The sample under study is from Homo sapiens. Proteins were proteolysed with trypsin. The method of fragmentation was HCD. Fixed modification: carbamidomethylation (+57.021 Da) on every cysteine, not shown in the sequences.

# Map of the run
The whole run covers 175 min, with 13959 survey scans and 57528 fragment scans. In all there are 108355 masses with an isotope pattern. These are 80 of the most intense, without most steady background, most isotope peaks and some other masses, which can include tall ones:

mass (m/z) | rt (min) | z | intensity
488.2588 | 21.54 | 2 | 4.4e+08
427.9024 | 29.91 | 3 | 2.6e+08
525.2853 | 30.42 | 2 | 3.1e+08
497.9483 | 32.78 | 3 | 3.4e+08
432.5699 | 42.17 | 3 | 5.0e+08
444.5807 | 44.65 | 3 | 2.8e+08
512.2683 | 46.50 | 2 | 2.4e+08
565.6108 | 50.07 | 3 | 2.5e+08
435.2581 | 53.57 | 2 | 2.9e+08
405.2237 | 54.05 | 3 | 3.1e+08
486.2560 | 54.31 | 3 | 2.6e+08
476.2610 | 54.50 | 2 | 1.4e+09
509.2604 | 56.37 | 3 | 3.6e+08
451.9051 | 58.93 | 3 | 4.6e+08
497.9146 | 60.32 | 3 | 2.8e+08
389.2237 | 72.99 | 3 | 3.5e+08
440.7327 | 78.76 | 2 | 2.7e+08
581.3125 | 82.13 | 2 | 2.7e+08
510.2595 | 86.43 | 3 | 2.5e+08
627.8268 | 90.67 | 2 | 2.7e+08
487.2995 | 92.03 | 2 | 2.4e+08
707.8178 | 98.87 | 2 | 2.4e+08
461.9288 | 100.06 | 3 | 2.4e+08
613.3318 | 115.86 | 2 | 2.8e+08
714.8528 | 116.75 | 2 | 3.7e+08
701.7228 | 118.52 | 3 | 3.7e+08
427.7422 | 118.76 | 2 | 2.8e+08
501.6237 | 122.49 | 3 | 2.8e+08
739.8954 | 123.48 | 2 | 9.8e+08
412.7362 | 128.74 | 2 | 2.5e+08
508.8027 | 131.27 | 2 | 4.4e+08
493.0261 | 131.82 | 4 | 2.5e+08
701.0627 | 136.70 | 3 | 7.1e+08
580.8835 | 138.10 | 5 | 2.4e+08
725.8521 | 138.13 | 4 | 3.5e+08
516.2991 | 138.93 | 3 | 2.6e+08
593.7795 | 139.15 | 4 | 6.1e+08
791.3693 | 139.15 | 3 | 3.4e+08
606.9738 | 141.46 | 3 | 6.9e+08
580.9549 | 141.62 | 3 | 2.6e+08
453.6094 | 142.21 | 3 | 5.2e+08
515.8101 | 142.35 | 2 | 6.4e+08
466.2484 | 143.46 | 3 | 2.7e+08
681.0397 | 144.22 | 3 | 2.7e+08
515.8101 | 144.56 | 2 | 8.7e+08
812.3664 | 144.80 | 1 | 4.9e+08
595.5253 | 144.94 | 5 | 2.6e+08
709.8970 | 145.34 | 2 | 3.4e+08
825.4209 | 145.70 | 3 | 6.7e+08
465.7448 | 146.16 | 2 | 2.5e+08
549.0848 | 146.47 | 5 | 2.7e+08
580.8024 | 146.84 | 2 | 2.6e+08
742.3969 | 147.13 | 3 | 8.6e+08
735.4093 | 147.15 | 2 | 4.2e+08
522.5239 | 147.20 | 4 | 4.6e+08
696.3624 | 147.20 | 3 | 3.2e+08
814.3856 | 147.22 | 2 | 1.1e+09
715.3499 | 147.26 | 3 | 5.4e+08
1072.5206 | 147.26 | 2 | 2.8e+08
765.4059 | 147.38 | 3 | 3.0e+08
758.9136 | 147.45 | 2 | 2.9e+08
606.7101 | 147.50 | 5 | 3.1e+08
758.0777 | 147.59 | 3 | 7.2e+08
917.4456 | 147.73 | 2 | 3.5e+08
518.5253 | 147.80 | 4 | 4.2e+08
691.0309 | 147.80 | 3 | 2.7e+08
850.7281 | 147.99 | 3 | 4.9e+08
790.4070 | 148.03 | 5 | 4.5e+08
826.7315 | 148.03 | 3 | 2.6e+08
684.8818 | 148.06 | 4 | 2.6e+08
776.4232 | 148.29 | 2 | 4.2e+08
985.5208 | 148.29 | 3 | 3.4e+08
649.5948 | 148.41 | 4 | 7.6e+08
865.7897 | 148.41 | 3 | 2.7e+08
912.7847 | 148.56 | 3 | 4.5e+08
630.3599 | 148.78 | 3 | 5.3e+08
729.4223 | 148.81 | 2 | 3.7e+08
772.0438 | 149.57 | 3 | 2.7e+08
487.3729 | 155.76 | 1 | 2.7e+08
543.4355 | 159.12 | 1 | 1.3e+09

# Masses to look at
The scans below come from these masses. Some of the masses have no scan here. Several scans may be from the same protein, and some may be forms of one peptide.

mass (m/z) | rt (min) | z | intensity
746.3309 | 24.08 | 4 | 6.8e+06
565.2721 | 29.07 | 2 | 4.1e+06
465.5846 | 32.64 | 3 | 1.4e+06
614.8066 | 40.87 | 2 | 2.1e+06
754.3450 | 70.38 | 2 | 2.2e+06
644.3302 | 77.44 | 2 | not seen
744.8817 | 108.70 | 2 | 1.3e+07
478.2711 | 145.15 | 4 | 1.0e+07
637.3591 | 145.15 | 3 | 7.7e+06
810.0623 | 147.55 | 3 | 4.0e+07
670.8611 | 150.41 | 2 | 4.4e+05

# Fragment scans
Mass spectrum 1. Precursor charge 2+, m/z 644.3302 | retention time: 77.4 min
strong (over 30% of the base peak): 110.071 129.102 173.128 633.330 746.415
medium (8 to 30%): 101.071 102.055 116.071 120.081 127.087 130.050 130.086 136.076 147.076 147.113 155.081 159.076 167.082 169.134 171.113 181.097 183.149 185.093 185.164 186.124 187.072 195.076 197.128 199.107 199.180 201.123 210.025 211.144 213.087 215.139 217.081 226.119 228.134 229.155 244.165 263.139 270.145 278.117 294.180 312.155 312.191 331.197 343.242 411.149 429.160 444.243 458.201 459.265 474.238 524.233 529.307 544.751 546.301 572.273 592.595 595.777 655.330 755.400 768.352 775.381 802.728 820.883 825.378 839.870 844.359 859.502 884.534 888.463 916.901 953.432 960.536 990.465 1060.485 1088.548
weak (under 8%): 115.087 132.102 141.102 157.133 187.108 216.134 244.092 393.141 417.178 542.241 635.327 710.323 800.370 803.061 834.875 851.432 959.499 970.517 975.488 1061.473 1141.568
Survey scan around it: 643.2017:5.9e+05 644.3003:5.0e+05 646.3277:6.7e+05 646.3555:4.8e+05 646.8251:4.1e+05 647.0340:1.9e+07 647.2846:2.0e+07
Interpretation: DDPTLLSSGRVQ
Reliability: 0.99
From: Protein-L-isoaspartate(D-aspartate) O-methyltransferase (PCMT1, P22061)
Fragment matches:
m/z 101.07: Imm-Q
m/z 130.05: y1-NH3
m/z 147.08: y1
m/z 228.13: y2-H2O
m/z 294.18: internal-PTL-H2O
m/z 312.19: internal-PTL
m/z 411.15: b4-H2O
m/z 429.16: b4
m/z 459.27: y4
m/z 524.23: b5-H2O
m/z 529.31: y10++
m/z 542.24: b5
m/z 546.30: y5
m/z 633.33: y6
m/z 635.33: p-H2O++
m/z 655.33: b6
m/z 746.42: y7
m/z 859.50: y8
m/z 960.54: y9
m/z 1141.57: b11

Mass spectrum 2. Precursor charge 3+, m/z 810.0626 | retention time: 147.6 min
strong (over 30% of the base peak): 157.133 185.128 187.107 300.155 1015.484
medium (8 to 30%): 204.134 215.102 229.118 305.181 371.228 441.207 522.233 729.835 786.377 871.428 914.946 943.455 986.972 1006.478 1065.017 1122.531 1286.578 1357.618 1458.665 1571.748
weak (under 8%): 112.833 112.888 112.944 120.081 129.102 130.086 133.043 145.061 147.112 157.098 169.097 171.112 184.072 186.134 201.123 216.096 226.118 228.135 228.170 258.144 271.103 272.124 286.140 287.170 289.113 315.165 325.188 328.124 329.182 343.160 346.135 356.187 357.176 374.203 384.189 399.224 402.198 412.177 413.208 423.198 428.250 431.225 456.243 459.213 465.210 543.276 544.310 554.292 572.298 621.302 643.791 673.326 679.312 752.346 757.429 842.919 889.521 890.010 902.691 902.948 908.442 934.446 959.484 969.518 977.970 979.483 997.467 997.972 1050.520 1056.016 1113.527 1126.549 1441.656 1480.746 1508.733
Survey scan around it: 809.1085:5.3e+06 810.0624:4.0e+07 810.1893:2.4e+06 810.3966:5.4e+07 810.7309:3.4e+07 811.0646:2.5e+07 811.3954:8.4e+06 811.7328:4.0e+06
Interpretation: ALDVGSGSGILTACFARMVGCTGK
Reliability: 0.99
From: Protein-L-isoaspartate(D-aspartate) O-methyltransferase (PCMT1, P22061)
Fragment matches:
m/z 120.08: Imm-F
m/z 129.10: y1-H2O
m/z 130.09: y1-NH3
m/z 133.04: Imm-C(cam)
m/z 145.06: internal-GS
m/z 147.11: y1
m/z 157.10: internal-VG
m/z 157.13: a2
m/z 171.11: internal-GI
m/z 185.13: b2
m/z 187.11: y2-NH3
m/z 201.12: internal-LD-CO
m/z 204.13: y2
m/z 215.10: internal-DV
m/z 229.12: internal-LD
m/z 258.14: internal-SGI
m/z 272.12: internal-DVG
m/z 287.17: y3-H2O
m/z 289.11: internal-GSGS
m/z 300.16: b3
m/z 305.18: y3
m/z 315.17: internal-GSGI
m/z 371.23: a4
m/z 399.22: b4
m/z 428.25: a5
m/z 456.24: b5
m/z 465.21: y4
m/z 522.23: y5
m/z 543.28: b6
m/z 621.30: y6
m/z 643.79: y11++
m/z 679.31: y12++
m/z 729.84: y13++
m/z 752.35: y7
m/z 786.38: y14++
m/z 842.92: y15++
m/z 871.43: y16++
m/z 908.44: y8
m/z 914.95: y17++
m/z 934.45: y18-H2O++
m/z 943.46: y18++
m/z 977.97: y19-H2O++
m/z 979.48: y9
m/z 986.97: y19++
m/z 1006.48: y20-H2O++
m/z 1015.48: y20++
m/z 1056.02: y21-H2O++
m/z 1065.02: y21++
m/z 1113.53: y22-H2O++
m/z 1122.53: y22++
m/z 1126.55: y10
m/z 1286.58: y11
m/z 1357.62: y12
m/z 1458.67: y13
m/z 1571.75: y14

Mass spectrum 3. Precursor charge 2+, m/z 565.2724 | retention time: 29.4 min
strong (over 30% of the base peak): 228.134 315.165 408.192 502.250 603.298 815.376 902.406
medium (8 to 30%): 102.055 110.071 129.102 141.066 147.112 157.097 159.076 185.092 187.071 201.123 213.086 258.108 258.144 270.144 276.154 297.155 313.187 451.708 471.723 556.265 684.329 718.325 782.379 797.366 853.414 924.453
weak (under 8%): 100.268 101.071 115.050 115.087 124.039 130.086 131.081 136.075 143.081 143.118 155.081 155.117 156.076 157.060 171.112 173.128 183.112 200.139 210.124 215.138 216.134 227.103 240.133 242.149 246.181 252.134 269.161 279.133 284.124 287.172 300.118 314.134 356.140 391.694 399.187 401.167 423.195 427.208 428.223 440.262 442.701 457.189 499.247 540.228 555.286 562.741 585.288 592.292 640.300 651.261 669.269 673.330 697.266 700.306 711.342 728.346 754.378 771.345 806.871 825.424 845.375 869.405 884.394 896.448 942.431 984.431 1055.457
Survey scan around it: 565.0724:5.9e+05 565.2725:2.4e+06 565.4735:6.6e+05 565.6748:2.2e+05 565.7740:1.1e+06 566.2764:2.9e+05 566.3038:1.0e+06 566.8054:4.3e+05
Interpretation: GGLSPDTPEEK
Reliability: 0.99
From: Heterogeneous nuclear ribonucleoprotein D0 (HNRNPD, Q14103)
Fragment matches:
m/z 102.06: Imm-E
m/z 115.05: b2
m/z 129.10: y1-H2O
m/z 130.09: y1-NH3
m/z 143.12: internal-GL-CO
m/z 147.11: y1
m/z 157.10: internal-SP-CO
m/z 171.11: internal-GL
m/z 173.13: internal-LS-CO
m/z 183.11: internal-LS-H2O
m/z 185.09: internal-SP
m/z 200.14: a3
m/z 201.12: internal-LS
m/z 210.12: b3-H2O
m/z 213.09: internal-PD
m/z 227.10: internal-PE
m/z 228.13: b3
m/z 258.14: y2-H2O
m/z 276.15: y2
m/z 287.17: a4
m/z 297.16: b4-H2O
m/z 300.12: internal-SPD
m/z 314.13: internal-PDT
m/z 315.17: b4
m/z 399.19: y7-H2O++
m/z 401.17: internal-SPDT
m/z 408.19: y7++
m/z 442.70: y8-H2O++
m/z 451.71: y8++
m/z 457.19: internal-TPEE
m/z 499.25: y9-H2O++
m/z 502.25: y4
m/z 540.23: internal-PDTPE
m/z 556.27: p-H2O++
m/z 585.29: y5-H2O
m/z 603.30: y5
m/z 669.27: internal-PDTPEE
m/z 718.33: y6
m/z 797.37: y7-H2O
m/z 815.38: y7
m/z 884.39: y8-H2O
m/z 902.41: y8

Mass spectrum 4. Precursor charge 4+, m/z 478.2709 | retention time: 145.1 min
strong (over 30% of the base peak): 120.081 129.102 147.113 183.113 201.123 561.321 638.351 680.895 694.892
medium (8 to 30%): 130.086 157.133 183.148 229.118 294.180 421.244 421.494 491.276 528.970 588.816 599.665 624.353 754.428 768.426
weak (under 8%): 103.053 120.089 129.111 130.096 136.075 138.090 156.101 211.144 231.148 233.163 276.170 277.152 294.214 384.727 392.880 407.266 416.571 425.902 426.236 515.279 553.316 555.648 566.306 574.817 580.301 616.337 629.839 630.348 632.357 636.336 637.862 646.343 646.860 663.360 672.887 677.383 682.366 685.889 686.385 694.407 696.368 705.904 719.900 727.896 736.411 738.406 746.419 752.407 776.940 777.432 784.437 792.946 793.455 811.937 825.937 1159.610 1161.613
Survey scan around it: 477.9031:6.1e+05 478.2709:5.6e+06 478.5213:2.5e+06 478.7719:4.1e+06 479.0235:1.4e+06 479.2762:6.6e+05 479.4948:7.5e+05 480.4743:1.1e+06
Interpretation: LDPITGRSRGFGFVLFK
Reliability: 0.99
From: Heterogeneous nuclear ribonucleoprotein D0 (HNRNPD, Q14103)
Fragment matches:
m/z 120.08: Imm-F
m/z 129.10: y1-H2O
m/z 130.09: y1-NH3
m/z 147.11: y1
m/z 183.15: internal-PI-CO
m/z 201.12: a2
m/z 211.14: internal-PI
m/z 229.12: b2
m/z 276.17: y2-H2O
m/z 277.15: y2-NH3
m/z 294.18: y2
m/z 407.27: y3
m/z 421.24: b4-H2O
m/z 491.28: y13+++
m/z 528.97: y14+++
m/z 561.32: y15+++
m/z 599.67: y16+++
m/z 685.89: y12++
m/z 686.39: y12++ 13C
m/z 727.90: y13-NH3++
m/z 736.41: y13++
m/z 752.41: b14++
m/z 784.44: y14-NH3++
m/z 792.95: y14++
m/z 793.46: y14++ 13C

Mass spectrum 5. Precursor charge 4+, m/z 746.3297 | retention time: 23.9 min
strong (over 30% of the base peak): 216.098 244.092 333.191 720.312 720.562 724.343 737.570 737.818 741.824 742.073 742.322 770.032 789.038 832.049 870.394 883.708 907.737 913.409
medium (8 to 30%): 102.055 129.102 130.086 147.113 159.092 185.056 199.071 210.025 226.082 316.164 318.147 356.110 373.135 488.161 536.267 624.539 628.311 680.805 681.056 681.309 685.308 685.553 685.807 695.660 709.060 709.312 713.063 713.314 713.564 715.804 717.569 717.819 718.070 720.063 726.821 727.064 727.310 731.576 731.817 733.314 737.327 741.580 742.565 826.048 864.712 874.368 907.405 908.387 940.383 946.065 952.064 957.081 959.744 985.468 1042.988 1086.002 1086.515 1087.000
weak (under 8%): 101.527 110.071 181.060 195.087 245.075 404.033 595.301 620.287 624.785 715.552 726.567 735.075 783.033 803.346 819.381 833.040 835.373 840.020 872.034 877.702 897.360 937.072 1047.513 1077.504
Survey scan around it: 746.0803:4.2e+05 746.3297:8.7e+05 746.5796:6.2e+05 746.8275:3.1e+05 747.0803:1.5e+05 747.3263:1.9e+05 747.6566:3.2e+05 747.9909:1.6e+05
Interpretation: NEEDEGHSNSSPRHSEAATAQREEWK picked at isotope +1
Reliability: 0.80
Could also be: NEEDEGHSN(deam)SSPRHSEAATAQREEWK (0.20)
From: Heterogeneous nuclear ribonucleoprotein D0 (HNRNPD, Q14103)
Fragment matches under the best match:
m/z 102.06: Imm-E
m/z 110.07: Imm-H
m/z 129.10: y1-H2O
m/z 130.09: y1-NH3
m/z 147.11: y1
m/z 159.09: Imm-W
m/z 216.10: a2
m/z 226.08: b2-H2O
m/z 244.09: b2
m/z 316.16: y7+++
m/z 333.19: y2
m/z 356.11: b3-NH3
m/z 373.14: b3
m/z 488.16: b4
m/z 595.30: y10++
m/z 628.31: y16+++
m/z 685.31: y24++++
m/z 685.55: y24++++ 13C
m/z 685.81: y24++++ 13C2
m/z 717.57: y25++++
m/z 717.82: y25++++ 13C
m/z 718.07: y25++++ 13C2
m/z 724.34: y19+++
m/z 741.58: p-H2O++++
m/z 741.82: p-NH3++++
m/z 742.07: p-NH3++++ 13C
m/z 742.32: p-NH3++++ 13C2
m/z 770.03: y20+++
m/z 789.04: y21+++
m/z 832.05: y22+++
m/z 870.39: y23+++
m/z 883.71: b24+++
m/z 913.41: y24+++
m/z 985.47: y17++
m/z 1047.51: y8
m/z 1077.50: y19-NH3++

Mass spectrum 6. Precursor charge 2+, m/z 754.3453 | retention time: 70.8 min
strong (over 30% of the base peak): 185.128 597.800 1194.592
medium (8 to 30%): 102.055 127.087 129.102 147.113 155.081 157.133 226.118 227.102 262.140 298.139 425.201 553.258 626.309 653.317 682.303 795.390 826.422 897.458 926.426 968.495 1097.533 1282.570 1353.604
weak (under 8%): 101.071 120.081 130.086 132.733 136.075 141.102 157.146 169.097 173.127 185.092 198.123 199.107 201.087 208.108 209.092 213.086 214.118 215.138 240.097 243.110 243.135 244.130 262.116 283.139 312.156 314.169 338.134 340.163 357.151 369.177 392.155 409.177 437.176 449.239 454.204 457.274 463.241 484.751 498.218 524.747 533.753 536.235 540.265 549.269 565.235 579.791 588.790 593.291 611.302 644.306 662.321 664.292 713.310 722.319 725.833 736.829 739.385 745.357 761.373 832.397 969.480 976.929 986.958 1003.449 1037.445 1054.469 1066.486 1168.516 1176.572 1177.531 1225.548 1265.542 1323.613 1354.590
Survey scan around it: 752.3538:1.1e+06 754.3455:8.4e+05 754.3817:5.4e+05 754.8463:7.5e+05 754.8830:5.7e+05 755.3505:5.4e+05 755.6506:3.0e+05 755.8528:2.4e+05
Interpretation: GPAGGNQMLEQYDK
Reliability: 0.99
From: Protein-L-isoaspartate(D-aspartate) O-methyltransferase (PCMT1, P22061)
Fragment matches:
m/z 101.07: Imm-Q
m/z 102.06: Imm-E
m/z 127.09: a2
m/z 129.10: y1-H2O
m/z 130.09: y1-NH3
m/z 136.08: Imm-Y
m/z 147.11: y1
m/z 155.08: b2
m/z 198.12: a3
m/z 208.11: b3-H2O
m/z 226.12: b3
m/z 244.13: y2-H2O
m/z 262.14: y2
m/z 283.14: b4
m/z 340.16: b5
m/z 357.15: internal-GGNQ
m/z 425.20: y3
m/z 437.18: b6-NH3
m/z 454.20: b6
m/z 536.24: y4-NH3
m/z 553.26: y4
m/z 565.24: b7-NH3
m/z 664.29: y5-H2O
m/z 682.30: y5
m/z 713.31: b8
m/z 725.83: y13++
m/z 795.39: y6
m/z 926.43: y7
m/z 1168.52: y9
m/z 1225.55: y10
m/z 1265.54: y11-NH3
m/z 1282.57: y11
m/z 1353.60: y12

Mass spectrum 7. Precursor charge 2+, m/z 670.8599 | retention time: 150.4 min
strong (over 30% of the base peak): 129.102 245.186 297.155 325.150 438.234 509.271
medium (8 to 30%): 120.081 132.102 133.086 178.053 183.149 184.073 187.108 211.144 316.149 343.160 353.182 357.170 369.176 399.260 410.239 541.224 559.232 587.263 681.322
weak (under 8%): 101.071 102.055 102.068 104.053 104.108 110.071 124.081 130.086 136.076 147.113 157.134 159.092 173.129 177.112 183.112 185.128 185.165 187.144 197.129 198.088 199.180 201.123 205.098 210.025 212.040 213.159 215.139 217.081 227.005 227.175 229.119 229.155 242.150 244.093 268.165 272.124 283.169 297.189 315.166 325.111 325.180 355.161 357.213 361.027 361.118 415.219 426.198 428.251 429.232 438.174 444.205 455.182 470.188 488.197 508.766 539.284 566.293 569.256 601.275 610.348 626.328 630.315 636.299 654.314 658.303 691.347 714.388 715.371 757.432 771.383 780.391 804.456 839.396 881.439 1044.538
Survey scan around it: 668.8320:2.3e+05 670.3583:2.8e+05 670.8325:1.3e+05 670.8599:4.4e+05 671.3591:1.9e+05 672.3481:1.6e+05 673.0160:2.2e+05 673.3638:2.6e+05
Interpretation: none found

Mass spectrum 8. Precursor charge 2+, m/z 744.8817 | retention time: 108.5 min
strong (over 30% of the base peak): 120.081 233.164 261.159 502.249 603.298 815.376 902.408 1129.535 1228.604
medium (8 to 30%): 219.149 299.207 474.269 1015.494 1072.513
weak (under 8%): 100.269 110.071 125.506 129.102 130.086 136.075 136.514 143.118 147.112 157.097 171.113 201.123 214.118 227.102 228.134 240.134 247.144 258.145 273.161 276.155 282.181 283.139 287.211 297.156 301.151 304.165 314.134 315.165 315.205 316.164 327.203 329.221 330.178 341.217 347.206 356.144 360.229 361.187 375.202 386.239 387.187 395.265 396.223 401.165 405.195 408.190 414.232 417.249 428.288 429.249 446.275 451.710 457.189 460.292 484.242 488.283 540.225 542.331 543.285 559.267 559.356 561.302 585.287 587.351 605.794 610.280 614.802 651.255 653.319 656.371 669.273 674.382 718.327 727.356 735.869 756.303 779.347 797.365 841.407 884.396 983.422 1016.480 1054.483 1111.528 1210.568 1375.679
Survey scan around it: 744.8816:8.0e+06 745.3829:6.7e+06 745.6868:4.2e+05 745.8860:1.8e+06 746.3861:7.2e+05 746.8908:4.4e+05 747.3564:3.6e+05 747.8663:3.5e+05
Compared with scan 3, this peptide measures about 359.22 Da heavier. Recurring here: scan 3's y2, y4, y5, y6, y7, y7++, y8 and y8++. Moved by the same mass: scan 3's b2 to 474.27 (b5 here), b3 to 587.35 (b6 here), b4 to 674.38 (b7 here).
Interpretation: IFVGGLSPDTPEEK
Reliability: 0.99
From: Heterogeneous nuclear ribonucleoprotein D0 (HNRNPD, Q14103)
Fragment matches:
m/z 120.08: Imm-F
m/z 129.10: y1-H2O
m/z 130.09: y1-NH3
m/z 143.12: internal-GL-CO
m/z 147.11: y1
m/z 157.10: internal-VG
m/z 171.11: internal-GL
m/z 201.12: internal-LS
m/z 214.12: internal-VGG
m/z 219.15: internal-FV-CO
m/z 227.10: internal-PE
m/z 228.13: internal-GGL
m/z 233.16: a2
m/z 247.14: internal-FV
m/z 258.15: y2-H2O
m/z 261.16: b2
m/z 276.16: y2
m/z 304.17: internal-FVG
m/z 314.13: internal-PDT
m/z 315.17: internal-GGLS
m/z 327.20: internal-VGGL
m/z 356.14: internal-PEE
m/z 360.23: b3
m/z 361.19: internal-FVGG
m/z 387.19: y3-H2O
m/z 401.17: internal-SPDT
m/z 405.20: y3
m/z 408.19: y7++
m/z 417.25: b4
m/z 446.28: a5
m/z 451.71: y8++
m/z 457.19: internal-TPEE
m/z 474.27: b5
m/z 484.24: y4-H2O
m/z 502.25: y4
m/z 540.23: internal-PDTPE
m/z 559.36: a6
m/z 585.29: y5-H2O
m/z 587.35: b6
m/z 603.30: y5
m/z 605.79: y12-H2O++
m/z 614.80: y12++
m/z 656.37: b7-H2O
m/z 669.27: internal-PDTPEE
m/z 674.38: b7
m/z 718.33: y6
m/z 735.87: p-H2O++
m/z 797.37: y7-H2O
m/z 815.38: y7
m/z 884.40: y8-H2O
m/z 902.41: y8
m/z 1015.49: y9
m/z 1072.51: y10
m/z 1111.53: y11-H2O
m/z 1129.54: y11
m/z 1228.60: y12
m/z 1375.68: y13

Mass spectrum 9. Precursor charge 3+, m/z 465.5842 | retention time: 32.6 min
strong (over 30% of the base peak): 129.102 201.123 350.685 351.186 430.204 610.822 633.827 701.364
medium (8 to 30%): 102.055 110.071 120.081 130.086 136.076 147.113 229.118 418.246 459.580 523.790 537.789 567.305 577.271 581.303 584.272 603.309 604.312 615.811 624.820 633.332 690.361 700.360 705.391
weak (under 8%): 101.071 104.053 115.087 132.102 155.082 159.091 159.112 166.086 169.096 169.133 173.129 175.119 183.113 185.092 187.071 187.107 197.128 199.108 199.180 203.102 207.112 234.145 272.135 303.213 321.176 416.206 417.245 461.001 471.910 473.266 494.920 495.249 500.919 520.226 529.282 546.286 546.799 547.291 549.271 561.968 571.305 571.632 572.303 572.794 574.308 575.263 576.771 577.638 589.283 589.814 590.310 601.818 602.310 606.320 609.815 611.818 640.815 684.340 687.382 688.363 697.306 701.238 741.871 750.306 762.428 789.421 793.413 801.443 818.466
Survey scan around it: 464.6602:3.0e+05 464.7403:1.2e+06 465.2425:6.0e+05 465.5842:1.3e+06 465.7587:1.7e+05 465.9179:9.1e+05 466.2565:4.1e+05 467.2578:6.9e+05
Interpretation: RDGTFLVRESSK
Reliability: 0.99
From: Phosphatidylinositol 3-kinase regulatory subunit alpha (PIK3R1, P27986)
Fragment matches:
m/z 102.06: Imm-E
m/z 120.08: Imm-F
m/z 129.10: y1-H2O
m/z 130.09: y1-NH3
m/z 147.11: y1
m/z 234.15: y2
m/z 272.14: b2
m/z 321.18: y3
m/z 430.20: b4
m/z 459.58: p-H2O+++
m/z 473.27: b8++
m/z 537.79: b9++
m/z 572.30: b10-H2O++
m/z 572.79: b10-NH3++
m/z 577.27: b5
m/z 581.30: b10++
m/z 606.32: y5
m/z 610.82: y11-H2O++
m/z 615.81: b11-H2O++
m/z 624.82: b11++
m/z 687.38: y6-H2O
m/z 688.36: y6-NH3
m/z 690.36: b6
m/z 705.39: y6
m/z 789.42: b7
m/z 801.44: y7-NH3
m/z 818.47: y7

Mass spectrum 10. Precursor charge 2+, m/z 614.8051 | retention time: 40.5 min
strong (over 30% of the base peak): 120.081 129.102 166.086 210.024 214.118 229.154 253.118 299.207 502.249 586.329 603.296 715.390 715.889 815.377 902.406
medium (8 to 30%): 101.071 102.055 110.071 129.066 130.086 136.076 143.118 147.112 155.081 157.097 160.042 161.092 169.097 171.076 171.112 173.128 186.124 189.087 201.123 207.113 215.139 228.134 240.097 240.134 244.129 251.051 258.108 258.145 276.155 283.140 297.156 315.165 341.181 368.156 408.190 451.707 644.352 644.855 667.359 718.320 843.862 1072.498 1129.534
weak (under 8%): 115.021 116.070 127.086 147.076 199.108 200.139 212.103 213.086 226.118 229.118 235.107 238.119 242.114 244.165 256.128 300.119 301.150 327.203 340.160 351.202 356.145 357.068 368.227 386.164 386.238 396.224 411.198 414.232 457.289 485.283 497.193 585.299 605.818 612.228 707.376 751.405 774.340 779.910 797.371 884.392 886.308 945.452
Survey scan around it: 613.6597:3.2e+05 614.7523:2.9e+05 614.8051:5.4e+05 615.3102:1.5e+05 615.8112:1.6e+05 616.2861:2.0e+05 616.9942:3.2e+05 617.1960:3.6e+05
Compared with scan 3, this peptide measures about 99.07 Da heavier. Recurring here: that scan's y2, y4, y5, y6, y7, y7++, y8 and y8++. Shifted by that mass: scan 3's b2 to 214.12 (b3 here), b3 to 327.20 (b4 here), b4 to 414.23 (b5 here).
Interpretation: VGGLSPDTPEEK
Reliability: 0.99
From: Heterogeneous nuclear ribonucleoprotein D0 (HNRNPD, Q14103)
Fragment matches:
m/z 102.06: Imm-E
m/z 129.10: a2
m/z 130.09: y1-NH3
m/z 147.11: y1
m/z 157.10: b2
m/z 186.12: a3
m/z 214.12: b3
m/z 228.13: internal-GGL
m/z 258.15: y2-H2O
m/z 276.16: y2
m/z 299.21: a4
m/z 300.12: internal-SPD
m/z 315.17: internal-GGLS
m/z 327.20: b4
m/z 356.15: internal-PEE
m/z 386.24: a5
m/z 396.22: b5-H2O
m/z 408.19: y7++
m/z 414.23: b5
m/z 451.71: y8++
m/z 502.25: y4
m/z 603.30: y5
m/z 718.32: y6
m/z 797.37: y7-H2O
m/z 815.38: y7
m/z 884.39: y8-H2O
m/z 902.41: y8
m/z 1129.53: y11

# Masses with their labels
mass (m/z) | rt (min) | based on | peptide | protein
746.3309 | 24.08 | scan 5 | NEEDEGHSNSSPRHSEAATAQREEWK picked at isotope +1 (uncertain) | HNRNPD
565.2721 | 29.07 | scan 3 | GGLSPDTPEEK | HNRNPD
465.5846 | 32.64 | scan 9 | RDGTFLVRESSK | PIK3R1
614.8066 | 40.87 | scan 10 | VGGLSPDTPEEK | HNRNPD
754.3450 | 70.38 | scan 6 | GPAGGNQMLEQYDK | PCMT1
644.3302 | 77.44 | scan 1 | DDPTLLSSGRVQ | PCMT1
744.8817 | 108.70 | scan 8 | IFVGGLSPDTPEEK | HNRNPD
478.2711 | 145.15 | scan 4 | LDPITGRSRGFGFVLFK | HNRNPD
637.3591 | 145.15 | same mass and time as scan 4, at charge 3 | LDPITGRSRGFGFVLFK | HNRNPD
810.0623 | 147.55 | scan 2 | ALDVGSGSGILTACFARMVGCTGK | PCMT1
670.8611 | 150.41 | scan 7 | unlabelled | -

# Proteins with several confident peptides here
- Scans 1, 2 and 6: 3 peptides of Protein-L-isoaspartate(D-aspartate) O-methyltransferase (PCMT1, P22061). These scans cover residues 82-105, 126-137 and 184-197 of its 227 residues.
- Scans 3, 4, 5, 8 and 10: 5 peptides of Heterogeneous nuclear ribonucleoprotein D0 (HNRNPD, Q14103). These scans cover residues 73-98, 130-146 and 184-197 of its 355 residues.